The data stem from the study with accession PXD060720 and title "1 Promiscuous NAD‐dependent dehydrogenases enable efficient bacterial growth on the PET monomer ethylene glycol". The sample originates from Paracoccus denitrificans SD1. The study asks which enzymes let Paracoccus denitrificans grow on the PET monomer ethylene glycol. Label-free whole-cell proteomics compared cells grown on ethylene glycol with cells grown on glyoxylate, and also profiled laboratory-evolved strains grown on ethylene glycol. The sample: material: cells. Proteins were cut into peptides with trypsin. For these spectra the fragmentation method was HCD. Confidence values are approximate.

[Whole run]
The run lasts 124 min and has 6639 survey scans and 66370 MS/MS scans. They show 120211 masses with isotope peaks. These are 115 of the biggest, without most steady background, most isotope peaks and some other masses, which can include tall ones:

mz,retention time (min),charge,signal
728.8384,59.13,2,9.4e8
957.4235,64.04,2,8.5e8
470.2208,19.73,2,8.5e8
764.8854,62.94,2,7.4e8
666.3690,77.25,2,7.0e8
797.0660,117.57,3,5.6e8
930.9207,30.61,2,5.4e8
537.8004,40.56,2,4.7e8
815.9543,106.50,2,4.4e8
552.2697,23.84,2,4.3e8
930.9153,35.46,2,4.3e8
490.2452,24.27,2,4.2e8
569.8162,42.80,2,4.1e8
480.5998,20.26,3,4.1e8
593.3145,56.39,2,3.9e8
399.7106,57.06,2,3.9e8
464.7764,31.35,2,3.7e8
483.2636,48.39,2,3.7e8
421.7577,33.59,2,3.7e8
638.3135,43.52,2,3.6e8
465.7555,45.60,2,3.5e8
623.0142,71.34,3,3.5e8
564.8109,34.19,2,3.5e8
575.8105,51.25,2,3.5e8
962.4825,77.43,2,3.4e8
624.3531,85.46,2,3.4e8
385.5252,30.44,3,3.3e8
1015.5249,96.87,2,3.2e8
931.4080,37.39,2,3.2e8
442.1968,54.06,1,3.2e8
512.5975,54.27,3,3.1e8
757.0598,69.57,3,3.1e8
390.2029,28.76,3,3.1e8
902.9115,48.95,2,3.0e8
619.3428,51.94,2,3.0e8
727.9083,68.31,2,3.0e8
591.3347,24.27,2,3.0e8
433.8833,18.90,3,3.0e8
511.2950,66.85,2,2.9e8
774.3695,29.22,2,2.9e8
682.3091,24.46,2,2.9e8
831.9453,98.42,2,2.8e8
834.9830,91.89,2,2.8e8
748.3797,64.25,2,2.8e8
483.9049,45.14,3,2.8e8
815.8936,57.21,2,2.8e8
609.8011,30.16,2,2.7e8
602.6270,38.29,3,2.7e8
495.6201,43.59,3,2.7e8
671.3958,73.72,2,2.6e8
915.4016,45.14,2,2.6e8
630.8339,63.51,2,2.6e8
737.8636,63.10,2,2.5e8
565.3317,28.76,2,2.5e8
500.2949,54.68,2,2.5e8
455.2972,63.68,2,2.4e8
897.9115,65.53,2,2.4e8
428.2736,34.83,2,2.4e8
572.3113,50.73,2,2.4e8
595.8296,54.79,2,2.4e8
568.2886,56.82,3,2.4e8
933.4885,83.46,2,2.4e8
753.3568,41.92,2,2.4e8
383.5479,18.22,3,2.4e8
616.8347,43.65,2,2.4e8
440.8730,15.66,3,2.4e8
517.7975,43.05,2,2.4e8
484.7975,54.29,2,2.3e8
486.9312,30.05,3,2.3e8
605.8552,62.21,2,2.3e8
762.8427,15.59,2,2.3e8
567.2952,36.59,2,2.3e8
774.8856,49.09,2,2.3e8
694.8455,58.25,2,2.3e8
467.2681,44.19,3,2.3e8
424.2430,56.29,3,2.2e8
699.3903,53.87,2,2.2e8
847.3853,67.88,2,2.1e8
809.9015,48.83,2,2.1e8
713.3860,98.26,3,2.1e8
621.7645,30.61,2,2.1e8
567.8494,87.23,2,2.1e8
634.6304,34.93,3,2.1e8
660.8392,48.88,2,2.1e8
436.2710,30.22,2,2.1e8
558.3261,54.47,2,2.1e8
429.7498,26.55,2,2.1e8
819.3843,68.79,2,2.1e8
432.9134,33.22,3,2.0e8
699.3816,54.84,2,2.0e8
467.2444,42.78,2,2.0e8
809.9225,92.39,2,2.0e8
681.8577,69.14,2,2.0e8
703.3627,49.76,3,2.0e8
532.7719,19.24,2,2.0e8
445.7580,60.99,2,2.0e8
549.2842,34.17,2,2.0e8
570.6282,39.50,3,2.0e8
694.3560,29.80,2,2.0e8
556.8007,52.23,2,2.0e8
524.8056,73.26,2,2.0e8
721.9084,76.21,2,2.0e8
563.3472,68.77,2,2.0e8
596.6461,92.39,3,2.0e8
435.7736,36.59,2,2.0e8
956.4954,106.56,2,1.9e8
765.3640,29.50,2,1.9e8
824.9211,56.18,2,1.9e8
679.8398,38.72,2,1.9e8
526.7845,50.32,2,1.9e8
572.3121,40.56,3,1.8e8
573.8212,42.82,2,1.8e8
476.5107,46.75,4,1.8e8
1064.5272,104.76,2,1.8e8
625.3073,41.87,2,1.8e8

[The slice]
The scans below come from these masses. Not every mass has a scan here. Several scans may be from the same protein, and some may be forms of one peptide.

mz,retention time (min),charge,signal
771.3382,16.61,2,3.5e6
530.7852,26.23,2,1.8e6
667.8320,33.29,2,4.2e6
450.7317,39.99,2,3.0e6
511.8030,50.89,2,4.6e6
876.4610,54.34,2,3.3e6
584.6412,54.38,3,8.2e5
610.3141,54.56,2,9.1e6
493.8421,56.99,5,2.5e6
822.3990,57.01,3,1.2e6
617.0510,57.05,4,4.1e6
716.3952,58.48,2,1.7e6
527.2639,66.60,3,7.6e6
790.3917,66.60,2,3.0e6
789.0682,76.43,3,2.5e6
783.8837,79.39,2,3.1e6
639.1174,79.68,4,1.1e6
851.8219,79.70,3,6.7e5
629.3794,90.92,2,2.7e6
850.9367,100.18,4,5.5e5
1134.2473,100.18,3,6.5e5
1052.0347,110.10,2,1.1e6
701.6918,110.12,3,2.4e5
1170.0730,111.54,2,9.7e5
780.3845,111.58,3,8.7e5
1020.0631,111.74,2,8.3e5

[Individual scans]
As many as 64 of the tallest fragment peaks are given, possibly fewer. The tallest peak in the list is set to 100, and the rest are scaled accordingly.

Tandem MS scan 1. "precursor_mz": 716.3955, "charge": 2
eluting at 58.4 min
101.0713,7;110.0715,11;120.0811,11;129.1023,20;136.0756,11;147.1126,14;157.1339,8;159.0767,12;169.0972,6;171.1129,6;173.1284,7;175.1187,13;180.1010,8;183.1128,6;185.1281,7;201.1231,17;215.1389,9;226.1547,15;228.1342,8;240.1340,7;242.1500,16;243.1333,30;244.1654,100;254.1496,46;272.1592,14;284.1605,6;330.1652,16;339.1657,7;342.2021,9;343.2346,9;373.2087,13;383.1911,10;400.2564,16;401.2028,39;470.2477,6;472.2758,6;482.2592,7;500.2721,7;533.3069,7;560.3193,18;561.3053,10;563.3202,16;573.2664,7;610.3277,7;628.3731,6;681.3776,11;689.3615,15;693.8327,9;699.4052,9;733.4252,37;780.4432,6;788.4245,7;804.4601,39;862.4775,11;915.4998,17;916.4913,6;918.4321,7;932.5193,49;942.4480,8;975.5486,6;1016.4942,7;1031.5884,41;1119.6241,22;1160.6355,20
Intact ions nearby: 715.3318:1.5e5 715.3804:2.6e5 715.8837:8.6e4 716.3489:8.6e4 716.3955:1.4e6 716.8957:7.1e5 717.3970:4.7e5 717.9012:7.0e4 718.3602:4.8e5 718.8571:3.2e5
Peak assignments: y1 +K 147.11, y2 +P 244.17, y3 +V 343.23, y4 +G 400.26, y5 +Y 563.32, y7 +GL 733.43, y8 +A 804.46, y9 +Q 932.52, y10 +V 1031.59, y11 +E 1160.64, b2 +AS 159.08, b3 +L 272.16, b4 +E 401.20, b5 +V 500.27, y1-H2O 129.10, y2-H2O 226.15, y9-NH3 915.50, b3-H2O 254.15, b4-H2O 383.19, b5-H2O 482.26, a4 373.21, a5 472.28, internal GL 171.11, internal SL-CO 173.13, internal SL-H2O 183.11, internal SL 201.12, internal LE-CO 215.14, internal VQ 228.13, internal AGL 242.15, internal LE 243.13, internal SLE 330.17, internal LEV 342.20, immonium Q 101.07, immonium Y 136.08
Putative IDs:
1) ASLEVQAGLYGVPK 99%
Source protein: ABC transporter related protein (Pden_1855, A1B358)

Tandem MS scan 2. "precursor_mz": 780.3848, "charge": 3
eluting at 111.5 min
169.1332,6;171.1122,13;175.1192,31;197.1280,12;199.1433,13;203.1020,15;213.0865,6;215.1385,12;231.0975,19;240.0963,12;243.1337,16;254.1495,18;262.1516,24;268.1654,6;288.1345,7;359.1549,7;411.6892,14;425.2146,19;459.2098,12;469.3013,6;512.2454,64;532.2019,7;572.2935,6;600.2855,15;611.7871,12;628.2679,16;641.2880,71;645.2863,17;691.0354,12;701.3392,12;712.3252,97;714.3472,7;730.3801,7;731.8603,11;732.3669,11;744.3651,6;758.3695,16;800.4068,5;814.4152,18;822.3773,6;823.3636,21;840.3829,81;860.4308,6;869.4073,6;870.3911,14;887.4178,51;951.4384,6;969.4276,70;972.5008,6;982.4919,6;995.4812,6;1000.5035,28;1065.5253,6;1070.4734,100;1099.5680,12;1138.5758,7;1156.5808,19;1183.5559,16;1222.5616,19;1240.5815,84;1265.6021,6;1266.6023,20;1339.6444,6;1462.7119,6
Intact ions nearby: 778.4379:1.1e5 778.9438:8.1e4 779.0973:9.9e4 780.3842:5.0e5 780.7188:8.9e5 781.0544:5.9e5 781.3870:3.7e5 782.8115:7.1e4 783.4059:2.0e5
Peak assignments: y1 +R 175.12, y2 +S 262.15, y3 +Y 425.21, y4 +S 512.25, y5 +E 641.29, y6 +A 712.33, y7 +Q 840.38, y8 +E 969.43, y9 +T 1070.47, y10 +L 1183.56, y11 +G 1240.58, y12 +V 1339.64, b2 +WT 288.13, b4 +DE 532.20, b5 +L 645.29, b6 +L 758.37, b7 +E 887.42, b8 +L 1000.50, b9 +V 1099.57, b10 +G 1156.58, y7-H2O 822.38, y7-NH3 823.36, y7-H2O²⁺ 411.69, y11-H2O 1222.56, y11-H2O²⁺ 611.79, b7-H2O 869.41, b8-H2O 982.49, b10-H2O 1138.58, a6 730.38, a8 972.50, internal GL 171.11, internal LT-H2O 197.13, internal TE-CO 203.10, internal TE-H2O 213.09, internal LT 215.14, internal TE 231.10, internal EL 243.13, internal TEQ 359.15, internal TDEL 459.21, internal LLEL 469.30
Putative IDs:
1) WTDELLELVGLTEQAESYSR 99%
Source protein: ABC transporter related protein (Pden_1855, A1B358)

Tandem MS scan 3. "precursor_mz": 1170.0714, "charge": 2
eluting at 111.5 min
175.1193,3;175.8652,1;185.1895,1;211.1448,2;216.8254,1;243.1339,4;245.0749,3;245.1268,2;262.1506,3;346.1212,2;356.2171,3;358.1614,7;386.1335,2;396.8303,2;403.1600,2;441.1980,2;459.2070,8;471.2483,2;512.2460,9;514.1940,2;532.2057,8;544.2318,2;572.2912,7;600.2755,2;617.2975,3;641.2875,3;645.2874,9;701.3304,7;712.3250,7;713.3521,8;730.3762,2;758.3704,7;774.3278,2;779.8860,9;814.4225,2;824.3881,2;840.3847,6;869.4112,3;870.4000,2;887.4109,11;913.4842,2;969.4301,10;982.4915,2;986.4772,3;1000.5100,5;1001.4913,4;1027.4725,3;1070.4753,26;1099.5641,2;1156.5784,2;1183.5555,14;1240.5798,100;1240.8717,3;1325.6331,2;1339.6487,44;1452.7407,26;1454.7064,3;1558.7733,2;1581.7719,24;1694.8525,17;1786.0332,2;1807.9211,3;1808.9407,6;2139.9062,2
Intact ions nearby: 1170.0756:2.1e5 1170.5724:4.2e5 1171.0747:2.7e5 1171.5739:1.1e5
Same neutral mass as scan 2, in a different charge state and at about the same time. Recurring here: scan 2's y5, y6, y7, y8, y9, y10, y11 and y12.
Peak assignments: y1 +R 175.12, y2 +S 262.15, y4 +SY 512.25, y5 +E 641.29, y6 +A 712.33, y7 +Q 840.38, y8 +E 969.43, y9 +T 1070.48, y10 +L 1183.56, y11 +G 1240.58, y12 +V 1339.65, y13 +L 1452.74, y14 +E 1581.77, y15 +L 1694.85, b3 +WTD 403.16, b4 +E 532.21, b5 +L 645.29, b6 +L 758.37, b7 +E 887.41, b9 +LV 1099.56, b10 +G 1156.58, y2-NH3 245.13, b4-H2O 514.19, b7-H2O 869.41, b8-H2O 982.49, a6 730.38, internal EL 243.13, internal DE 245.07, internal TDE 346.12, internal ELL 356.22, internal DEL 358.16, internal TDEL 459.21
Putative IDs:
1) WTDELLELVGLTEQAESYSR 99%
Source protein: ABC transporter related protein (Pden_1855, A1B358)

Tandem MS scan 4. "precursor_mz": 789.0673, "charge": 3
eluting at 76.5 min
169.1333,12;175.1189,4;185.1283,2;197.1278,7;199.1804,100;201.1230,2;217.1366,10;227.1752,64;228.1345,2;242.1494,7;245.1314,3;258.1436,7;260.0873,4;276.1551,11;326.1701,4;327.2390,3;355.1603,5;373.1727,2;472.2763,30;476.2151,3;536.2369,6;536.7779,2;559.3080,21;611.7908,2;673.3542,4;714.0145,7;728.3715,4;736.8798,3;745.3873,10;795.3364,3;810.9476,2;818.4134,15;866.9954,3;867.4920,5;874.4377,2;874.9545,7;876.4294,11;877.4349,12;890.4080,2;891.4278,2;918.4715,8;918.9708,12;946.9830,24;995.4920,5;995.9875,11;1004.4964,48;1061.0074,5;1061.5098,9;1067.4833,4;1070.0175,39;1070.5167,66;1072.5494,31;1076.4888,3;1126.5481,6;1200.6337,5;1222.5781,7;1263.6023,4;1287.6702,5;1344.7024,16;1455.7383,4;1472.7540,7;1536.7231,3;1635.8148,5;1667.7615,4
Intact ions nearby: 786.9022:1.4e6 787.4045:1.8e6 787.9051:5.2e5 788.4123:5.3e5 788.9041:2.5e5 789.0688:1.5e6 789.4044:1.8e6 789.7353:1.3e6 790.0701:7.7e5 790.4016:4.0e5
Peak assignments: y2 +EK 276.16, y4 +PV 472.28, y5 +S 559.31, y6 +W 745.39, y7 +M 876.43, y9 +PV 1072.55, y9²⁺ 536.78, y10 +K 1200.63, y11 +S 1287.67, y12 +G 1344.70, y13 +Q 1472.75, y13²⁺ 736.88, y14 +Y 1635.81, y14²⁺ 818.41, y15²⁺ +L 874.95, y16²⁺ +S 918.47, y17²⁺ +G 946.98, y18²⁺ +N[Deamidated] 1004.50, y19²⁺ +M 1070.02, y20²⁺ +L 1126.55, b2 +LL 227.18, b18²⁺ 995.99, y2-H2O 258.14, y13-NH3 1455.74, y18-H2O²⁺ 995.49, y19-H2O²⁺ 1061.01, a2 199.18, internal PV-CO 169.13, internal PV 197.13, internal SL 201.12, internal LM-CO 217.14, internal LM 245.13, internal N[Deamidated]GS 260.09, internal PVE 326.17, internal N[Deamidated]GSL 373.17, y7 M+1 877.43, y16²⁺ M+1 918.97, y19-H2O²⁺ M+1 1061.51, y19²⁺ M+1 1070.52
Putative IDs:
1) LLMN[Deamidated]GSLYQGSKPVMWSPVEK 99%
Source protein: Isoleucine--tRNA ligase (ileS, A1B835)

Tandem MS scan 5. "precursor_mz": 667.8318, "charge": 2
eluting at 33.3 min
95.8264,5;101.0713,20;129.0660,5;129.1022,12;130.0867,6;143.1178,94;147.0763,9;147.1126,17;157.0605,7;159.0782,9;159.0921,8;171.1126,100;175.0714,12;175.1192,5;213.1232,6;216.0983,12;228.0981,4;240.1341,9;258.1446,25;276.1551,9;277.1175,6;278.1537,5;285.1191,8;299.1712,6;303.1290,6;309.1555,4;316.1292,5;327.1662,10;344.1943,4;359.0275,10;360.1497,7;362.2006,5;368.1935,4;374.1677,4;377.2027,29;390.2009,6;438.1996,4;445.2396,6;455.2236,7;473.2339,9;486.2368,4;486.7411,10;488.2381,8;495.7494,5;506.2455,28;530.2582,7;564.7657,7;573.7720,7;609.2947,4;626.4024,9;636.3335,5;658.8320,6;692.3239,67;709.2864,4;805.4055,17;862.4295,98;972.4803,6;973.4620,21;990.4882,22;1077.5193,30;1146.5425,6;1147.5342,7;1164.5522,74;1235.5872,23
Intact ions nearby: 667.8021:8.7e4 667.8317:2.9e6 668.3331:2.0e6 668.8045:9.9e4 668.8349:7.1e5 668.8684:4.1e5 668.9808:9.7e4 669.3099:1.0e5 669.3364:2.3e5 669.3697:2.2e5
Peak assignments: y1 +K 147.11, y2 +E 276.16, y3 +T 377.20, y4 +E 506.25, y5 +W 692.32, y6 +I 805.41, y7 +G 862.43, y8 +Q 990.49, y8²⁺ 495.75, y9 +S 1077.52, y10 +S 1164.55, y11 +A 1235.59, b2 +VA 171.11, b3 +S 258.14, b5 +SQ 473.23, b6 +G 530.26, y1-H2O 129.10, y1-NH3 130.09, y4-H2O 488.24, y8-H2O 972.48, y8-NH3 973.46, y8-H2O²⁺ 486.74, y10-H2O 1146.54, y10-NH3 1147.53, y10-H2O²⁺ 573.77, y11-H2O²⁺ 609.29, b3-H2O 240.13, b4-H2O 327.17, b5-H2O 455.22, a2 143.12, a5 445.24, p-H2O²⁺ 658.83, internal SS-CO 147.08, internal SS-H2O 157.06, internal AS 159.08, internal SS 175.07, internal SQ 216.10, internal SSQ-H2O 285.12, internal QGI 299.17, internal SSQ 303.13, internal WE 316.13, internal SSQG 360.15, internal ASSQ 374.17, internal GIWE 486.24, immonium Q 101.07, immonium W 159.09
Putative IDs:
1) VASSQGIWETEK 99%
Source protein: Isoleucine--tRNA ligase (ileS, A1B835)

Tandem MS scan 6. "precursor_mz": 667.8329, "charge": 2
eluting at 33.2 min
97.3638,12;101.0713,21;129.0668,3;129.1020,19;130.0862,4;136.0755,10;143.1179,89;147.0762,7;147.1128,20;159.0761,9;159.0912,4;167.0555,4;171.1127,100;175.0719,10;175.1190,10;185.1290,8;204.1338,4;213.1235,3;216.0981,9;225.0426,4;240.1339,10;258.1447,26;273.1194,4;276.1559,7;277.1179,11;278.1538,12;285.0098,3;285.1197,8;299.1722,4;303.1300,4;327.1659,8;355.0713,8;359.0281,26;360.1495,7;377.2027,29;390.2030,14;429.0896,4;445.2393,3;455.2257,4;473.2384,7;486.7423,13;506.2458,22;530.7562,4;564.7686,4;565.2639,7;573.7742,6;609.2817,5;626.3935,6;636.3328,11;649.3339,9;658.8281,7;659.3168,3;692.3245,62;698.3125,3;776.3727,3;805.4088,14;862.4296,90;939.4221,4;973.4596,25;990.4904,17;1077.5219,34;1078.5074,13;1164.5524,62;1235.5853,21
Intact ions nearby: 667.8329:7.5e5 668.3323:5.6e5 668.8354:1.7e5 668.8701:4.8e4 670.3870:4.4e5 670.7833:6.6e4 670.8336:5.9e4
The same precursor as scan 5 and at about the same time. The peaks in common include scan 5's y4, y5, y6, y7, y8, y9, y10 and y11.
Peak assignments: y1 +K 147.11, y2 +E 276.16, y3 +T 377.20, y4 +E 506.25, y5 +W 692.32, y6 +I 805.41, y7 +G 862.43, y8 +Q 990.49, y9 +S 1077.52, y10 +S 1164.55, y11 +A 1235.59, b2 +VA 171.11, b3 +S 258.14, b5 +SQ 473.24, y1-H2O 129.10, y1-NH3 130.09, y8-NH3 973.46, y8-H2O²⁺ 486.74, y9-NH3²⁺ 530.76, y10-H2O²⁺ 573.77, b3-H2O 240.13, b4-H2O 327.17, b5-H2O 455.23, a2 143.12, a5 445.24, p-H2O²⁺ 658.83, p-NH3²⁺ 659.32, internal SS-CO 147.08, internal AS 159.08, internal SS 175.07, internal SQ 216.10, internal SQG 273.12, internal SSQ-H2O 285.12, internal QGI 299.17, internal SSQ 303.13, internal SSQG 360.15, immonium Q 101.07, immonium W 159.09
Putative IDs:
1) VASSQGIWETEK 99%
Source protein: Isoleucine--tRNA ligase (ileS, A1B835)

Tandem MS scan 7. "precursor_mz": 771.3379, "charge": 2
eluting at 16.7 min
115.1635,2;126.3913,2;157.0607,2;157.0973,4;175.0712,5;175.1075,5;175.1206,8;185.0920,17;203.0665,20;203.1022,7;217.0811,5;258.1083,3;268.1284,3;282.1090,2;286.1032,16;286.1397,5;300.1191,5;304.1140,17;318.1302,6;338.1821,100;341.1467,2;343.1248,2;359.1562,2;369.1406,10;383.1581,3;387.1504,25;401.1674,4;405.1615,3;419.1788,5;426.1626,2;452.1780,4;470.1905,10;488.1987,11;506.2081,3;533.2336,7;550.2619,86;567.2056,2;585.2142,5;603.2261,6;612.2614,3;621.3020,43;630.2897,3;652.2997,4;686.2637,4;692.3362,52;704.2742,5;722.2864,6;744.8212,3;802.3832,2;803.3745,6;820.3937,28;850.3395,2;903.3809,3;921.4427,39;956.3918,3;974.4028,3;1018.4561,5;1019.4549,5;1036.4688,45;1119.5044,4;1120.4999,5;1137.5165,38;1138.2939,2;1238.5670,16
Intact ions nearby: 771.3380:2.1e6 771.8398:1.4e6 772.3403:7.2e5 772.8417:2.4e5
Peak assignments: y1 +R 175.12, y2 +Y 338.18, y4 +PD 550.26, y5 +A 621.30, y6 +A 692.34, y7 +Q 820.39, y8 +T 921.44, y9 +D 1036.47, y10 +T 1137.52, y11 +T 1238.57, b2 +SD 203.07, b3 +T 304.11, b4 +T 405.16, b5 +T 506.21, b7 +DT 722.29, b8 +Q 850.34, y4-NH3 533.23, y7-H2O 802.38, y7-NH3 803.37, y9-H2O 1018.46, y10-H2O 1119.50, y10-NH3 1120.50, b3-H2O 286.10, b4-H2O 387.15, b5-H2O 488.20, b6-H2O 603.23, b7-H2O 704.27, b10-H2O 974.40, a2 175.07, internal TT-CO 175.11, internal TT-H2O 185.09, internal TT 203.10, internal DT 217.08, internal DTT-H2O 300.12, internal DTT 318.13, internal DTTT 419.18, y9-H2O M+1 1019.45
Putative IDs:
1) SDTTTDTQAAPDYR 99%
Source protein: Isoleucine--tRNA ligase (ileS, A1B835)

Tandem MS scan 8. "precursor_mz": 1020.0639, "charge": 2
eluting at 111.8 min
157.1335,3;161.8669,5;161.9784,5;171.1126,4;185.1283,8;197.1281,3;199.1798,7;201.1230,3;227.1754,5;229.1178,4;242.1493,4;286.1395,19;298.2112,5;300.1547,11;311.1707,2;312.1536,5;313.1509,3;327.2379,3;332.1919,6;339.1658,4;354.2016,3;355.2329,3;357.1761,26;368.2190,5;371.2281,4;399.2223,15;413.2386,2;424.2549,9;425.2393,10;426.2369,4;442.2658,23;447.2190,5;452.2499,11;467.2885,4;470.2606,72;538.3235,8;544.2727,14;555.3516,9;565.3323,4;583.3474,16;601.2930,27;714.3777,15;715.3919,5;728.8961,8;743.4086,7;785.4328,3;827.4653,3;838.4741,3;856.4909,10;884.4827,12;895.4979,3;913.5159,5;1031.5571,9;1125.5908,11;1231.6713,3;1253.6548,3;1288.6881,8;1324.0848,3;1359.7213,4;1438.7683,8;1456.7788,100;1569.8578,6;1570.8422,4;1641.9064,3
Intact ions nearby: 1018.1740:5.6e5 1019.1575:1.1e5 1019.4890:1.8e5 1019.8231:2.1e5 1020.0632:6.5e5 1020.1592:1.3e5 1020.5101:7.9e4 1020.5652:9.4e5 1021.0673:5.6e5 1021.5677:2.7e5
Peak assignments: y4 332.19, y5 +N[Deamidated] 447.22, y6 +P 544.27, y7 +G 601.29, y8 +L 714.38, y9 +L 827.47, y10 +G 884.48, y11 +F 1031.56, y13 +SI 1231.67, y14 +G 1288.69, y15 +A 1359.72, y16 +P 1456.78, y16²⁺ 728.90, y17 +I 1569.86, y17²⁺ 785.43, b2 +GL 171.11, b3 +D 286.14, b4 +L 399.22, b5 +A 470.26, b6 +I 583.35, b10 895.50, y16-H2O 1438.77, b5-H2O 452.25, b6-H2O 565.33, a4 371.23, a5 442.27, a6 555.35, internal LA-CO 157.13, internal LA 185.13, internal LL-CO 199.18, internal SI 201.12, internal LL 227.18, internal LD 229.12, internal LAI 298.21, internal DLA 300.15, internal PAGS 313.15, internal LDLA 413.24, internal PAGSI 426.24
Putative IDs:
1) GLDLAIPAGSIFGLLGPN[Deamidated]GAGK 50%
2) GIDLAIPAGSIFGLLGPN[Deamidated]GAGK 50%
Leucine and isoleucine cannot be told apart here.
Source protein: ABC transporter related protein (Pden_1855, A1B358)

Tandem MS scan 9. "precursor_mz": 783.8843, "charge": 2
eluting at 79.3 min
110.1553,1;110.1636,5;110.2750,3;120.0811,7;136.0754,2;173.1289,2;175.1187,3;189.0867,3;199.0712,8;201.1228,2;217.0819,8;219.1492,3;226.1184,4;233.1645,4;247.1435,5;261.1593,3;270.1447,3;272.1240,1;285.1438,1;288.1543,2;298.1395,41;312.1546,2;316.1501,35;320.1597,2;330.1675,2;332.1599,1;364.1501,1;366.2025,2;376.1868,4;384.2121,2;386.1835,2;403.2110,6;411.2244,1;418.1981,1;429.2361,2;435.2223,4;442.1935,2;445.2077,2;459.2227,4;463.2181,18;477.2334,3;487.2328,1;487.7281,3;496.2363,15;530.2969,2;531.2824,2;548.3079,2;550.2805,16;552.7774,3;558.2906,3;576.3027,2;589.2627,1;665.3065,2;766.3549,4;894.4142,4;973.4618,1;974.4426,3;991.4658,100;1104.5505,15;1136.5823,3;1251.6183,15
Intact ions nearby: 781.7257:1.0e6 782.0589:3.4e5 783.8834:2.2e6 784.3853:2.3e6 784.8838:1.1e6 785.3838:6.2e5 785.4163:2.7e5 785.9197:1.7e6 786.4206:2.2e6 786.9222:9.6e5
Peak assignments: y1 +R 175.12, y3 +PM 403.21, y4 +F 550.28, y5 +D 665.31, y6 +T 766.35, y7 +Q 894.41, y8 +P 991.47, y8²⁺ 496.24, y9 +L 1104.55, y9²⁺ 552.78, y10 +F 1251.62, b2 +DT 217.08, b3 +V 316.15, b4 +F 463.22, b5 +L 576.30, y3-NH3 386.18, y8-H2O 973.46, y8-NH3 974.44, y8-H2O²⁺ 487.23, y8-NH3²⁺ 487.73, b2-H2O 199.07, b3-H2O 298.14, b4-H2O 445.21, b5-H2O 558.29, a2 189.09, a3 288.15, a4 435.22, a5 548.31, internal TV-CO 173.13, internal TV 201.12, internal VF-CO 219.15, internal PQ 226.12, internal FL-CO 233.16, internal VF 247.14, internal FL 261.16, internal TDF 364.15, internal PQTD 442.19, internal PQTDF 589.26, immonium F 120.08
Putative IDs:
1) DTVFLPQTDFPMR 99%
Source protein: Isoleucine--tRNA ligase (ileS, A1B835)

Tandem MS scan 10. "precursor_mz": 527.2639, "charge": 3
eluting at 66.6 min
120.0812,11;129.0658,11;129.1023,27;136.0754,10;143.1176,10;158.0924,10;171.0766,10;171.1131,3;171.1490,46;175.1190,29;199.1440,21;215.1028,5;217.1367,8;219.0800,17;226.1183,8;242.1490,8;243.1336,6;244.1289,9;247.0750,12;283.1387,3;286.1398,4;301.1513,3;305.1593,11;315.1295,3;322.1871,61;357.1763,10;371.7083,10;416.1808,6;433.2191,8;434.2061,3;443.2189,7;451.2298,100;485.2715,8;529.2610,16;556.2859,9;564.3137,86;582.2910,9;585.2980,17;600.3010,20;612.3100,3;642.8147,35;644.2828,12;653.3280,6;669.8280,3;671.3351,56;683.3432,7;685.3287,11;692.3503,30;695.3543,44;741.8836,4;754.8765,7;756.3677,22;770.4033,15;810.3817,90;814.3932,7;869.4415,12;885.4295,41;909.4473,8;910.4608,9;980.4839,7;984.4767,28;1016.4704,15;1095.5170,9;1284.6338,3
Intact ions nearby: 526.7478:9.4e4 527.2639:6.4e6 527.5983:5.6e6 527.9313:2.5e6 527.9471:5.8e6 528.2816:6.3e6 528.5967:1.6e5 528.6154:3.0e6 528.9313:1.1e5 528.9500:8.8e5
Peak assignments: y1 +R 175.12, y2 +F 322.19, y3 +E 451.23, y3²⁺ 226.12, y4 +I 564.31, y5 +M 695.35, y6 +D 810.38, y7 +V 909.45, y8 +A 980.48, y9 +D 1095.52, y10²⁺ +K 612.31, y11²⁺ +D 669.83, y13²⁺ +GL 754.88, b2 +AG 129.07, b3 +L 242.15, b4 +D 357.18, b5 +K 485.27, b6 +D 600.30, b7 +A 671.34, b8 +V 770.40, b9 +D 885.43, b9²⁺ 443.22, b10 +M 1016.47, y1-NH3 158.09, y2-NH3 305.16, y3-H2O 433.22, y3-NH3 434.21, b6-H2O 582.29, b7-H2O 653.33, internal GL-CO 143.12, internal GL 171.11, internal VD 215.10, internal DM-CO 219.08, internal IE 243.13, internal DK 244.13, internal DM 247.08, internal GLD 286.14, immonium F 120.08
Putative IDs:
1) AGLDKDAVDMIEFR 99%
Source protein: Isoleucine--tRNA ligase (ileS, A1B835)

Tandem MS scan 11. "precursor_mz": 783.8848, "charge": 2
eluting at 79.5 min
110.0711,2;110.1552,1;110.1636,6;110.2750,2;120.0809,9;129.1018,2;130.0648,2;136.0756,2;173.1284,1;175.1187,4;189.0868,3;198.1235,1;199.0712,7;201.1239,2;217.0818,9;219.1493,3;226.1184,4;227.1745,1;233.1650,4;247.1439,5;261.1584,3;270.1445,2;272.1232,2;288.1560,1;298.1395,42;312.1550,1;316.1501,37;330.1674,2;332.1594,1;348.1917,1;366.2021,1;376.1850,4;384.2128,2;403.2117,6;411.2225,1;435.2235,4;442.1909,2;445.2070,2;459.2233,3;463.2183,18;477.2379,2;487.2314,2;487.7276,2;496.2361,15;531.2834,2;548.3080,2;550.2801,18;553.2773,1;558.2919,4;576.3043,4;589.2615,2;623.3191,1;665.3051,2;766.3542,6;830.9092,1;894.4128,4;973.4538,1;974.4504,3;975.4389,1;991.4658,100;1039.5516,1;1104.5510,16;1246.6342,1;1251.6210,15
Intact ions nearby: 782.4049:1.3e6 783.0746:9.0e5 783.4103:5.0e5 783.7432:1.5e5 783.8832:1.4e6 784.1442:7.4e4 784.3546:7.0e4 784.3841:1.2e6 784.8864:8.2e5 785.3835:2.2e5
The same precursor as scan 9 and at about the same time. Shared peaks include that scan's y4, y5, y6, y7, y8, y8²⁺, y9 and y10.
Peak assignments: y1 +R 175.12, y3 +PM 403.21, y4 +F 550.28, y5 +D 665.31, y6 +T 766.35, y7 +Q 894.41, y8 +P 991.47, y8²⁺ 496.24, y9 +L 1104.55, y10 +F 1251.62, b2 +DT 217.08, b3 +V 316.15, b4 +F 463.22, b5 +L 576.30, y8-H2O 973.45, y8-H2O²⁺ 487.23, y8-NH3²⁺ 487.73, b2-H2O 199.07, b3-H2O 298.14, b4-H2O 445.21, b5-H2O 558.29, a2 189.09, a3 288.16, a4 435.22, a5 548.31, internal TV-CO 173.13, internal PQ-CO 198.12, internal TV 201.12, internal VF-CO 219.15, internal PQ 226.12, internal FL-CO 233.17, internal VF 247.14, internal FL 261.16, internal TVF 348.19, internal PQTD 442.19, internal PQTDF 589.26, immonium F 120.08
Putative IDs:
1) DTVFLPQTDFPMR 99%
Source protein: Isoleucine--tRNA ligase (ileS, A1B835)

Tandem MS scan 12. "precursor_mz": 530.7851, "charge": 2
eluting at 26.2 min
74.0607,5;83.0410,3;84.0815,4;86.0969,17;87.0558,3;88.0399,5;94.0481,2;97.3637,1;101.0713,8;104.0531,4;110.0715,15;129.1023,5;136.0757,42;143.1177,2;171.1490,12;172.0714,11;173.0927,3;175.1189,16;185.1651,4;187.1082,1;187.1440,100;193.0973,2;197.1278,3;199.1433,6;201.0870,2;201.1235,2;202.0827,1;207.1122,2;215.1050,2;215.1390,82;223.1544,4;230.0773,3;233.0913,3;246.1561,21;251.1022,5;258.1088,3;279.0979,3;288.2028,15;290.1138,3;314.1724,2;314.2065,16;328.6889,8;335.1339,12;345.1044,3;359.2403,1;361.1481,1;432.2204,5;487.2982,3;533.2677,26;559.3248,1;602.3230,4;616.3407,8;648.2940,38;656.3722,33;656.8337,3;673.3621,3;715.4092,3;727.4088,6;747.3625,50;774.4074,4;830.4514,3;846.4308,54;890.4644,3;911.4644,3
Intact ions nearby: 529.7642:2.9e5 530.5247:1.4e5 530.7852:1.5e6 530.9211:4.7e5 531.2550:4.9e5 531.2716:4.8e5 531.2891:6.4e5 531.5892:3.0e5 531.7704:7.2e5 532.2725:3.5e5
Peak assignments: y1 +R 175.12, y2 +A 246.16, y4 +GE 432.22, y5 +T 533.27, y6 +D 648.29, y7 +V 747.36, y8 +V 846.43, b2 +TL 215.14, b3 +V 314.21, b2-H2O 197.13, a1 74.06, a2 187.14, internal VV-CO 171.15, internal EA-CO 173.09, internal VV 199.14, internal EA 201.09, internal GEA 258.11, internal VVD 314.17, immonium L/I 86.10, immonium D 88.04
Putative IDs:
1) TLVVDTGEAR 99%
Source protein: ABC transporter related protein (Pden_1855, A1B358)

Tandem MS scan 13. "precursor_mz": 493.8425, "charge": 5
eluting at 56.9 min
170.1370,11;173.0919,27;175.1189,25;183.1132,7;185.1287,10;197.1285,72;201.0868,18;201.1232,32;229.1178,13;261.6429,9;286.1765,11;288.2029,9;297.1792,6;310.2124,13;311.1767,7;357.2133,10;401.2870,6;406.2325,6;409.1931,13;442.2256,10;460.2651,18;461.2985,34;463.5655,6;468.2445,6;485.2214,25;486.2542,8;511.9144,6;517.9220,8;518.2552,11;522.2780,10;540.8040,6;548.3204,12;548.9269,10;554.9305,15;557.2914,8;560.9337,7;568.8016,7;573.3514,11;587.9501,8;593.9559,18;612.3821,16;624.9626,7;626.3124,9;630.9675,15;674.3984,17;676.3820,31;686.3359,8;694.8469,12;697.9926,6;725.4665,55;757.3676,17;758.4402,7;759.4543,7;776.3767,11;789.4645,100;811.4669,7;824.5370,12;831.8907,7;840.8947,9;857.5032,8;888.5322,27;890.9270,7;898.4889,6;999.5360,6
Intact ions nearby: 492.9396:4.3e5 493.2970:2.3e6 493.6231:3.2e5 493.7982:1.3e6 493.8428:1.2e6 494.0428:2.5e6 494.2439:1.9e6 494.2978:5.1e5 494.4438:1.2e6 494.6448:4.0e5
Peak assignments: y1 +R 175.12, y3 +WV 460.27, y4 +I 573.35, y5 +T 674.40, y6²⁺ +H 406.23, y7 +S 898.49, y8 +T 999.54, y9²⁺ +H 568.80, y10²⁺ +D 626.31, y11²⁺ +H 694.85, y11³⁺ 463.57, y12²⁺ +Y 776.38, y12³⁺ 517.92, y13²⁺ +E 840.89, y13³⁺ 560.93, y14³⁺ +V 593.96, b2 +TA 173.09, b3 +L 286.18, b4 +A 357.21, b5 +E 486.25, b6 +A 557.29, b7 +E 686.34, y13-H2O²⁺ 831.89, b5-H2O 468.24, y12³⁺ M+1 518.26
Putative IDs:
1) TALAEAEVEYHDHTSHTIWVR 99%
Source protein: Isoleucine--tRNA ligase (ileS, A1B835)

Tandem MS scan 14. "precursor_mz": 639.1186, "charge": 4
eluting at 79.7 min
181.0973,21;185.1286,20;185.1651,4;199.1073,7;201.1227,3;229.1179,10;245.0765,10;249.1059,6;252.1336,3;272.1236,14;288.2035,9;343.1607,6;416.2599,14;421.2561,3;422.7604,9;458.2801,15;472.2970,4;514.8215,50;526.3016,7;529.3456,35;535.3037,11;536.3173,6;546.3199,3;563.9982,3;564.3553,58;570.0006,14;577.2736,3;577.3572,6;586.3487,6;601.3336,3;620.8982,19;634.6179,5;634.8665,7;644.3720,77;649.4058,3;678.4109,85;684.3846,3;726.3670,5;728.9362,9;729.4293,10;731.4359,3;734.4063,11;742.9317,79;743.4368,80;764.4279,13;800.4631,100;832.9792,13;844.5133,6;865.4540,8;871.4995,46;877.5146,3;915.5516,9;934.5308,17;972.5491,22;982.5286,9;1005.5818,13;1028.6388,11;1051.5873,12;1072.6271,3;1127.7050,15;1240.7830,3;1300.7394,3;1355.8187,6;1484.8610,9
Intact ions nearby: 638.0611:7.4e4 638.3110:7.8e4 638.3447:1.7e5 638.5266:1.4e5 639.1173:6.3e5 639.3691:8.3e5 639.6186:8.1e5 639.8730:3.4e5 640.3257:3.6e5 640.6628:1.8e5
Peak assignments: y2 +LR 288.20, y3 +Q 416.26, y4 +I 529.35, y5 +D 644.37, y6 +V 743.44, y7 +G 800.46, y8 +A 871.50, y9 +T 972.55, y10²⁺ +P 535.30, b2 +AL 185.13, b4 +VH 421.26, b5 +R 577.36, b8 +PQI 915.55, b8²⁺ 458.28, b9 +L 1028.64, b9²⁺ 514.82, b10 +V 1127.71, b10²⁺ 564.36, b11 +L 1240.78, b11²⁺ 620.90, b12 +D 1355.82, b12²⁺ 678.41, b13 +E 1484.86, b13²⁺ 742.93, y10-H2O 1051.59, y10-H2O²⁺ 526.30, b15-H2O²⁺ 832.98, p-H2O⁴⁺ 634.62, p-NH3⁴⁺ 634.87, internal PT-H2O 181.10, internal PT 199.11, internal LD-CO 201.12, internal LD 229.12, internal DE 245.08
Putative IDs:
1) ALVHRPQILVLDEPTAGVDIQLR 99%
Source protein: ABC transporter related protein (Pden_1855, A1B358)
Probable co-eluting peptide: AAEAGLDLTFLR (2+), giving b3 272.12, b4 343.16, y4 536.32, y5 649.41, y6 764.43, y7 877.51, y8 934.53

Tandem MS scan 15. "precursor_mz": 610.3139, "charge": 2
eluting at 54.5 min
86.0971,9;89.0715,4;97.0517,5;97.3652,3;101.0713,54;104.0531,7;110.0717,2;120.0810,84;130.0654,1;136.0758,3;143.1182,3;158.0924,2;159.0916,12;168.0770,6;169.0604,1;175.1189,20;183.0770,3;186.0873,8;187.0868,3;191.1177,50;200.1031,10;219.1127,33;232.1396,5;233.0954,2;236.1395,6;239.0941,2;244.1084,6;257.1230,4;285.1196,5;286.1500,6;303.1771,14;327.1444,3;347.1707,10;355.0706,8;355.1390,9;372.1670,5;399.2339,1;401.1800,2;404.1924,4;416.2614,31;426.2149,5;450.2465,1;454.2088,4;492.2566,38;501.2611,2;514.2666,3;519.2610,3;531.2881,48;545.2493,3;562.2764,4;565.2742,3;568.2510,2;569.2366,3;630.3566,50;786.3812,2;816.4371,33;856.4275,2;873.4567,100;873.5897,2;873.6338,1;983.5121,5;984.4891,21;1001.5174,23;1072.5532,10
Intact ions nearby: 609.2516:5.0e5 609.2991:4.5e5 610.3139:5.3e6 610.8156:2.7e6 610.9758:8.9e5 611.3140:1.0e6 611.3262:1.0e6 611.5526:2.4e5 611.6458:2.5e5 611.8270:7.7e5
Peak assignments: y1 +R 175.12, y2 +Q 303.18, y3 +I 416.26, y4 +D 531.29, y5 +V 630.36, y6 +W 816.44, y7 +G 873.46, y8 +Q 1001.52, y8²⁺ 501.26, y9 +A 1072.55, b2 +FA 219.11, b3 +Q 347.17, b4 +G 404.19, y1-NH3 158.09, y2-NH3 286.15, y3-NH3 399.23, y4-NH3 514.27, y7-NH3 856.43, y8-H2O 983.51, y8-NH3 984.49, y8-H2O²⁺ 492.26, a2 191.12, internal QG 186.09, internal AQ 200.10, internal GW 244.11, internal AQG 257.12, internal QGW 372.17, internal WVD 401.18, immonium L/I 86.10, immonium Q 101.07, immonium F 120.08, immonium W 159.09
Putative IDs:
1) FAQGWVDIQR 99%
Source protein: Isoleucine--tRNA ligase (ileS, A1B835)

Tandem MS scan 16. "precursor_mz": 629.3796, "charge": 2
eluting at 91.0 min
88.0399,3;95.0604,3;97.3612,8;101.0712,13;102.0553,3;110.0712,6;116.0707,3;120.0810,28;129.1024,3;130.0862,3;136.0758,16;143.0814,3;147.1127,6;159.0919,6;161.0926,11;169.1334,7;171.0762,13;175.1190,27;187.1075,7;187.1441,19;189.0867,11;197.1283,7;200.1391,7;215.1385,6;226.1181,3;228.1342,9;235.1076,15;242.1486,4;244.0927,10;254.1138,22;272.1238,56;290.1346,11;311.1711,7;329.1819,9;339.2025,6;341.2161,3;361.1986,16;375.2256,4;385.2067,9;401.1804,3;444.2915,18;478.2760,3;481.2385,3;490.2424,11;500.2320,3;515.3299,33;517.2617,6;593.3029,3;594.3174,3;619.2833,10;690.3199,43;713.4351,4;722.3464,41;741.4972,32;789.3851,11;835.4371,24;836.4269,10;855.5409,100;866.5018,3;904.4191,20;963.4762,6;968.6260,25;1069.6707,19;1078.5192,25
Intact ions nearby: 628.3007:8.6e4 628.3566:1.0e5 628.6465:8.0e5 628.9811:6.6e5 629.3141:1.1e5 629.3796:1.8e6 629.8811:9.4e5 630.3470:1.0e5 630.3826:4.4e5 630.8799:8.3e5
Peak assignments: y1 +R 175.12, y4 +GLV 444.29, y5 +A 515.33, y7 +IL 741.50, y8 +N 855.54, y9 +I 968.63, y10 +T 1069.67, b2 +ST 189.09, b3 +T 290.13, b5 +IN 517.26, b2-H2O 171.08, b3-H2O 272.12, b4-H2O 385.21, b5-NH3 500.23, a2 161.09, internal TI-CO 187.14, internal TI-H2O 197.13, internal IN-CO 200.14, internal TI 215.14, internal IN 228.13, internal LAG 242.15, internal TIN-H2O 311.17, internal TIN 329.18, internal INI 341.22
Putative IDs:
1) STTINILAGLVR 99%
Source protein: ABC transporter related protein (Pden_1855, A1B358)

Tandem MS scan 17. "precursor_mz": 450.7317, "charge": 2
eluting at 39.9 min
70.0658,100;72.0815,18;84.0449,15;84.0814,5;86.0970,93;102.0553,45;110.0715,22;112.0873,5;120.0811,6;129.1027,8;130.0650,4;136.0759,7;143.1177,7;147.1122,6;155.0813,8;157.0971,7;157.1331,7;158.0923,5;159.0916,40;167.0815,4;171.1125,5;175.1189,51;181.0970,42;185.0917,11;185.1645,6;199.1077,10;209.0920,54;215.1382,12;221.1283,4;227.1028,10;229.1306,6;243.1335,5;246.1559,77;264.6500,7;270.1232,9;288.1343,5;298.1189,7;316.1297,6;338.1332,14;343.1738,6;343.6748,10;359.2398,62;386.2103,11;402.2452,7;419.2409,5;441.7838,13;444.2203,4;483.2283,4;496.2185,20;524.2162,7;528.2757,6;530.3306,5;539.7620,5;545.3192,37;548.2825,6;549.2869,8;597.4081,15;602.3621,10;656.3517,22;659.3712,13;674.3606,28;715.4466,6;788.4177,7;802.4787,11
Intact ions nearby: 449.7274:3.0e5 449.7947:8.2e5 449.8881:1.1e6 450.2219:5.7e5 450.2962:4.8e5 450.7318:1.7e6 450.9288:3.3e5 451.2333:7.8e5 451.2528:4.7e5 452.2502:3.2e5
Peak assignments: y1 +R 175.12, y2 +A 246.16, y3 +L 359.24, y4 +W 545.32, y5 +E 674.36, y6²⁺ +P 386.21, b2 +EP 227.10, y1-NH3 158.09, y2-NH3 229.13, y4-NH3²⁺ 264.65, y5-H2O 656.35, b2-H2O 209.09, b3-H2O 338.13, b4-H2O 524.22, a1 102.06, a2 199.11, internal EW-CO 288.13, internal EW-H2O 298.12, internal EW 316.13, immonium P 70.07, immonium E-H2O 84.04, immonium L/I 86.10, immonium R-NH3 112.09, immonium W 159.09
Putative IDs:
1) EPEWLAR 99%
Source protein: Isoleucine--tRNA ligase (ileS, A1B835)

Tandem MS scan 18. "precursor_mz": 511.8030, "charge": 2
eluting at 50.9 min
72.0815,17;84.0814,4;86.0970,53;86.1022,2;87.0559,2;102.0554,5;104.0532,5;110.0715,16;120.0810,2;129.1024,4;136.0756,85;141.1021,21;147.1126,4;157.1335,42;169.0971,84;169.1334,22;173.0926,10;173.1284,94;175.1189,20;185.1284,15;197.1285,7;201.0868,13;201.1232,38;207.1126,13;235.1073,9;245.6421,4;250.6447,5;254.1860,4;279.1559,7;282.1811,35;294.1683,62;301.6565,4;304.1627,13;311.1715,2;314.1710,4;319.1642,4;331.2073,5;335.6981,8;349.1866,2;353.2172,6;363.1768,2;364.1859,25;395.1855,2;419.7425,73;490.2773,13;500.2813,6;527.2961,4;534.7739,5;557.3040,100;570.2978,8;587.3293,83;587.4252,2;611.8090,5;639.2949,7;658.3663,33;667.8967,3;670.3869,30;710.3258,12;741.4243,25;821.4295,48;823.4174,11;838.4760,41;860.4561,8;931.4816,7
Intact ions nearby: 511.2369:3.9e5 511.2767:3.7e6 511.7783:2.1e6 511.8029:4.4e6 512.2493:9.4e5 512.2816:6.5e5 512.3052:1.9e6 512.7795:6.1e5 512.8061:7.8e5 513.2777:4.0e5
Peak assignments: y1 +R 175.12, y3 +GV 331.21, y5 +PE 557.30, y5²⁺ 279.16, y6 +L 670.39, y6²⁺ 335.70, y7 +A 741.42, y8 +P 838.48, y8²⁺ 419.74, b2 +AL 185.13, b3 +P 282.18, b4 +A 353.22, a2 157.13, a3 254.19, immonium V 72.08, immonium L/I 86.10, immonium E 102.06
Putative IDs:
1) ALPALPEGVR 99%
Source protein: ABC transporter related protein (Pden_1855, A1B358)
Probable co-eluting peptide: SLYAPPAFR (2+), giving b2 201.12, b3 364.19, y4 490.28, y5 587.33, y6 658.37, y7 821.43

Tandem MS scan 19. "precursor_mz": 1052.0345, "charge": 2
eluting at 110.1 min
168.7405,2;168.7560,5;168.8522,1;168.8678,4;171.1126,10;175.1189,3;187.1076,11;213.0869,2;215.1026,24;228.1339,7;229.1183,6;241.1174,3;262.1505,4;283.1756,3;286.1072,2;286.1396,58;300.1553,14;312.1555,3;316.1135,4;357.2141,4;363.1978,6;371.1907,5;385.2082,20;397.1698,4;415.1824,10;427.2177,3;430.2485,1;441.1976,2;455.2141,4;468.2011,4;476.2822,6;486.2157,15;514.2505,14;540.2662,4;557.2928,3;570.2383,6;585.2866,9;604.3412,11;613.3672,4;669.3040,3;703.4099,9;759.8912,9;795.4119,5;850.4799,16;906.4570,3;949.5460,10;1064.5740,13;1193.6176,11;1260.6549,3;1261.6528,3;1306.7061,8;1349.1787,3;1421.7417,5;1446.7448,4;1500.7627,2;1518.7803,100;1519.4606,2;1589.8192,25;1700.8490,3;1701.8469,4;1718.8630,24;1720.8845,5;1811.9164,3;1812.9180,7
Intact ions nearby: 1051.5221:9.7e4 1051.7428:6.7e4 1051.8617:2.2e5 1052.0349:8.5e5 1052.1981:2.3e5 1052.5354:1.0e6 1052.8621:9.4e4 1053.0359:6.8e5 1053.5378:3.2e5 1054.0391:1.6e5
Peak assignments: y1 +R 175.12, y2 +S 262.15, y3 +T 363.20, y4 +L 476.28, y5 +Q 604.34, y6 +V 703.41, y7 +F 850.48, y8 +V 949.55, y9 +D 1064.57, y10 +E 1193.62, y11 +L 1306.71, y13 +PD 1518.78, y13²⁺ 759.89, y14 +A 1589.82, y14²⁺ 795.41, y15 +E 1718.86, b2 +DV 215.10, b3 +A 286.14, b4 +V 385.21, b5 +E 514.25, b6 +A 585.29, y13-H2O 1500.76, y15-H2O 1700.85, y15-NH3 1701.85, a2 187.11, a4 357.21, a6 557.29, internal PD 213.09, internal VE 229.12, internal AVE 300.16, internal AVEA 371.19, internal PDLE 455.21, internal PDLED 570.24, internal PDLEDV 669.30
Putative IDs:
1) DVAVEAPDLEDVFVQLTSR 99%
Source protein: ABC transporter related protein (Pden_1855, A1B358)
Probable co-eluting peptide: GIGMVFQNYALFPHMSVGENLSFPLEVR (3+), giving b2 171.11, b3 228.13, y5 613.37, y11 1260.65, y16 1811.92

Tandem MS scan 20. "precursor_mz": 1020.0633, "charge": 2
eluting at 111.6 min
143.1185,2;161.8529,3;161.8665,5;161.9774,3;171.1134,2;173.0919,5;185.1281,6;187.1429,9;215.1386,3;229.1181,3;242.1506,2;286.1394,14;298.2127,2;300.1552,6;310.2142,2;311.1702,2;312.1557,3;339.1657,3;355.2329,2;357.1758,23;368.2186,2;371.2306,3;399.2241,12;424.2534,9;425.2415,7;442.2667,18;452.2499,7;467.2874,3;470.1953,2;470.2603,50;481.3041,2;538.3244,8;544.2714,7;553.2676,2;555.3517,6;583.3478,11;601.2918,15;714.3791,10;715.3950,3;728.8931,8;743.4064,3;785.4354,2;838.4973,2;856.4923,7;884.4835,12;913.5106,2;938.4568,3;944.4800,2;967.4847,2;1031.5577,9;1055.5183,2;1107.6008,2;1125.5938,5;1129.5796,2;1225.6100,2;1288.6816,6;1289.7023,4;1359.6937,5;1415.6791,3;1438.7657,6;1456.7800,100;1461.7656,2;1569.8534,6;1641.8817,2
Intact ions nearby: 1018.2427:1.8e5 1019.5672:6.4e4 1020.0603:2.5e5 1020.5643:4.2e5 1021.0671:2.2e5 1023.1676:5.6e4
Peak assignments: y6 544.27, y7 +G 601.29, y8 +L 714.38, y10 +GL 884.48, y11 +F 1031.56, y14 +GSI 1288.68, y16 +PA 1456.78, y16²⁺ 728.89, y17 +I 1569.85, y17²⁺ 785.44, b2 +GL 171.11, b3 +D 286.14, b4 +L 399.22, b5 +A 470.26, b6 +I 583.35, y16-H2O 1438.77, b5-H2O 452.25, a2 143.12, a4 371.23, a5 442.27, a6 555.35, internal LA 185.13, internal LD 229.12, internal LAI 298.21, internal DLA 300.16
Putative IDs:
1) GLDLAIPAGSIFGLLGPN[Deamidated]GAGK 45%
2) GIDLAIPAGSIFGLLGPN[Deamidated]GAGK 45%
Leucine and isoleucine cannot be told apart here.
Source protein: ABC transporter related protein (Pden_1855, A1B358)

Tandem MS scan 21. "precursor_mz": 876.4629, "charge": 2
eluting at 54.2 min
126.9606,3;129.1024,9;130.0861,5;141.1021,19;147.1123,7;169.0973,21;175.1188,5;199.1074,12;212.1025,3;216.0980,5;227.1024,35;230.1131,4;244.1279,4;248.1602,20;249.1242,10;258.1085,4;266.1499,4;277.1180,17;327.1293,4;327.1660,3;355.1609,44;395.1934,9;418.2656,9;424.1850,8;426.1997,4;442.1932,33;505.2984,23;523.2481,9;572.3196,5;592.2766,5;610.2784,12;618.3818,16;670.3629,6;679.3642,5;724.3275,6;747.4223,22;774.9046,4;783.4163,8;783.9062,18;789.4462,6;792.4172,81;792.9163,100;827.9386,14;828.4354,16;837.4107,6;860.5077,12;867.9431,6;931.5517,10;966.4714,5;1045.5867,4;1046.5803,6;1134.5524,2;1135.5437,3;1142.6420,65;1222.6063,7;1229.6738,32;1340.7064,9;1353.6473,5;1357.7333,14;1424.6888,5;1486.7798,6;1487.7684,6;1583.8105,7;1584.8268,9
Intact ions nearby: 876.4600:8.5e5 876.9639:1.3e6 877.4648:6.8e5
Peak assignments: y1 +K 147.11, y2 +T 248.16, y4 +GL 418.27, y5 +S 505.30, y6 +I 618.38, y7 +E 747.42, y8 +I 860.51, y9 +A 931.55, y10 +N 1045.59, y11 +P 1142.64, y12 +S 1229.67, y13 +Q 1357.73, y13²⁺ 679.36, y14 +E 1486.78, y15 +P 1583.81, y15²⁺ 792.42, y16²⁺ +A 827.94, b2 +PA 169.10, b3 +P 266.15, b4 +E 395.19, b5 +Q 523.25, b6 +S 610.28, b11 1134.55, y1-H2O 129.10, y1-NH3 130.09, y13-NH3 1340.71, y13-H2O²⁺ 670.36, y15-H2O²⁺ 783.42, y15-NH3²⁺ 783.91, b6-H2O 592.28, a2 141.10, p-NH3²⁺ 867.94, internal PE-CO 199.11, internal PN 212.10, internal QS 216.10, internal PE 227.10, internal EQ-CO 230.11, internal EQ 258.11, internal PEQ 355.16, internal APEQ 426.20, internal PEQS 442.19, y15²⁺ M+1 792.92, y16²⁺ M+1 828.44, y15 M+1 1584.83
Putative IDs:
1) PAPEQSPNAIEISGLTK 99%
Source protein: ABC transporter related protein (Pden_1855, A1B358)

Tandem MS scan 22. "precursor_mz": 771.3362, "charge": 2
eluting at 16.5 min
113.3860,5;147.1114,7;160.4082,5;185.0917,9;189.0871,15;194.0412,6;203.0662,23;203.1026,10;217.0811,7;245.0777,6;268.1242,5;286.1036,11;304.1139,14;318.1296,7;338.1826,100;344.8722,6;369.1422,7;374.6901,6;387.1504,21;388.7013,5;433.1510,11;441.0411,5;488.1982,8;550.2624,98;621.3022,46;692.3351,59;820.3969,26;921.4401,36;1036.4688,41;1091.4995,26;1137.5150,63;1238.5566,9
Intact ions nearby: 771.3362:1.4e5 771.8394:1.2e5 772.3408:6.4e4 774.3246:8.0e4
The same precursor as scan 7 and at about the same time. The peaks in common include scan 7's y4, y5, y6, y7, y8, y9, y10 and y11.
Peak assignments: y2 +YR 338.18, y4 +PD 550.26, y5 +A 621.30, y6 +A 692.34, y7 +Q 820.40, y8 +T 921.44, y9 +D 1036.47, y10 +T 1137.52, y11 +T 1238.56, b2 +SD 203.07, b3 +T 304.11, b3-H2O 286.10, b4-H2O 387.15, b5-H2O 488.20, internal TT-H2O 185.09, internal DT-CO 189.09, internal TT 203.10, internal DT 217.08, internal DTT 318.13
Putative IDs:
1) SDTTTDTQAAPDYR 99%
Source protein: Isoleucine--tRNA ligase (ileS, A1B835)

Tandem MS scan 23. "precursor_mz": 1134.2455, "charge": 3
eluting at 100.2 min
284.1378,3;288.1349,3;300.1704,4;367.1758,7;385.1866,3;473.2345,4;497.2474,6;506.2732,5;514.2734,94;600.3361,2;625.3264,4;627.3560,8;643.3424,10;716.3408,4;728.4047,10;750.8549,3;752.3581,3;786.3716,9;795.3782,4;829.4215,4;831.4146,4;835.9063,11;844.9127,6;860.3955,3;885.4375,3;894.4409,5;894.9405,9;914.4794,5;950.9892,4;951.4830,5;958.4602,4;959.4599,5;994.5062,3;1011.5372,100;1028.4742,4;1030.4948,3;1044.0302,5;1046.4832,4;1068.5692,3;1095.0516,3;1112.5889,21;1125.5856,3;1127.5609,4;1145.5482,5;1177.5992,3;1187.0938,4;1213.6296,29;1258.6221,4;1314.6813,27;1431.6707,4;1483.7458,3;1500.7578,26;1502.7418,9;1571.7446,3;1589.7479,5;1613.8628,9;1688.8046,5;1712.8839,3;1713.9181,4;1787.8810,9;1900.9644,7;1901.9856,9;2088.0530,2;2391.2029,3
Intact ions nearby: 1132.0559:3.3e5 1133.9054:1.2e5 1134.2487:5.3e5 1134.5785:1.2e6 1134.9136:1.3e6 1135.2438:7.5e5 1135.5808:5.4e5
Peak assignments: y4 514.27, y5 +I 627.36, y6 +T 728.40, y7 +W 914.48, y8 +P 1011.54, y8²⁺ 506.27, y9 +T 1112.59, y10 +T 1213.63, y11 +T 1314.68, y12 +W 1500.76, y13 +I 1613.86, b5 473.23, b7 +GI 643.34, b8 +W 829.42, b9 +E 958.46, b13 1431.67, b13²⁺ 716.34, b15 +AS 1589.75, b15²⁺ 795.38, b16 +V 1688.80, b16²⁺ 844.91, b17 +V 1787.88, b17²⁺ 894.44, b18 +I 1900.96, b18²⁺ 950.99, b19²⁺ +W 1044.03, y4-NH3 497.25, y8-NH3 994.51, y12-NH3 1483.75, b7-H2O 625.33, b15-H2O 1571.74, b15-H2O²⁺ 786.37, b16-H2O²⁺ 835.91, b17-H2O²⁺ 885.44, b22-NH3²⁺ 1187.09, internal PW 284.14, internal WT 288.13, internal IW 300.17, internal TPW-H2O 367.18, internal TPW 385.19, b17²⁺ M+1 894.94, b18²⁺ M+1 951.48, b9 M+1 959.46
Putative IDs:
1) VASSQGIWETEKDASVVIWTTTPWTIPQNR 99%
Source protein: Isoleucine--tRNA ligase (ileS, A1B835)

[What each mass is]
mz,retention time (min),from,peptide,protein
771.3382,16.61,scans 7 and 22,SDTTTDTQAAPDYR,ileS
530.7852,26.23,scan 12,TLVVDTGEAR,ABC transporter related protein (A1B358)
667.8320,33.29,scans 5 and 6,VASSQGIWETEK,ileS
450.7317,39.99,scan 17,EPEWLAR,ileS
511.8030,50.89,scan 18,ALPALPEGVR,ABC transporter related protein (A1B358)
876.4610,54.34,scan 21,PAPEQSPNAIEISGLTK,ABC transporter related protein (A1B358)
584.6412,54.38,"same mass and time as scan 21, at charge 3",PAPEQSPNAIEISGLTK,ABC transporter related protein (A1B358)
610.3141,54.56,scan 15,FAQGWVDIQR,ileS
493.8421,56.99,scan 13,TALAEAEVEYHDHTSHTIWVR,ileS
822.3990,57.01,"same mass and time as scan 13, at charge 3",TALAEAEVEYHDHTSHTIWVR,ileS
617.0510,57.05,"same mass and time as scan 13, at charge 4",TALAEAEVEYHDHTSHTIWVR,ileS
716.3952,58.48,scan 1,ASLEVQAGLYGVPK,ABC transporter related protein (A1B358)
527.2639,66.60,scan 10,AGLDKDAVDMIEFR,ileS
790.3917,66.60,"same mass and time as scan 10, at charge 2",AGLDKDAVDMIEFR,ileS
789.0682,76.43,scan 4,LLMN[Deamidated]GSLYQGSKPVMWSPVEK,ileS
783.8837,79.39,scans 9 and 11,DTVFLPQTDFPMR,ileS
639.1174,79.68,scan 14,ALVHRPQILVLDEPTAGVDIQLR,ABC transporter related protein (A1B358)
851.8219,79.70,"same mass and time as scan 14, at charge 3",ALVHRPQILVLDEPTAGVDIQLR,ABC transporter related protein (A1B358)
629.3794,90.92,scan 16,STTINILAGLVR,ABC transporter related protein (A1B358)
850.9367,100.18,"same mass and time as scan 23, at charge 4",VASSQGIWETEKDASVVIWTTTPWTIPQNR,ileS
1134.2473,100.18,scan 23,VASSQGIWETEKDASVVIWTTTPWTIPQNR,ileS
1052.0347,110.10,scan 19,DVAVEAPDLEDVFVQLTSR,ABC transporter related protein (A1B358)
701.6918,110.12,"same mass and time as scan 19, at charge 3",DVAVEAPDLEDVFVQLTSR,ABC transporter related protein (A1B358)
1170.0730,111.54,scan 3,WTDELLELVGLTEQAESYSR,ABC transporter related protein (A1B358)
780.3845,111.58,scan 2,WTDELLELVGLTEQAESYSR,ABC transporter related protein (A1B358)
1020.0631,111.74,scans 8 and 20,GLDLAIPAGSIFGLLGPN[Deamidated]GAGK (I or L uncertain),ABC transporter related protein (A1B358)

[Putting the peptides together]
- Scans 1, 2, 3, 8, 12, 14, 16, 18, 19, 20 and 21: 9 peptides of ABC transporter related protein (Pden_1855, A1B358). These scans cover residues 2-18, 34-67, 108-121, 125-144, 159-181, 240-259 and 295-313 of its 319 residues.
- Scans 4, 5, 6, 7, 9, 10, 11, 13, 15, 17, 22 and 23: 9 peptides of Isoleucine--tRNA ligase (ileS, A1B835). These scans cover residues 13-39, 46-52, 134-147, 153-162, 196-237 and 240-269 of its 987 residues.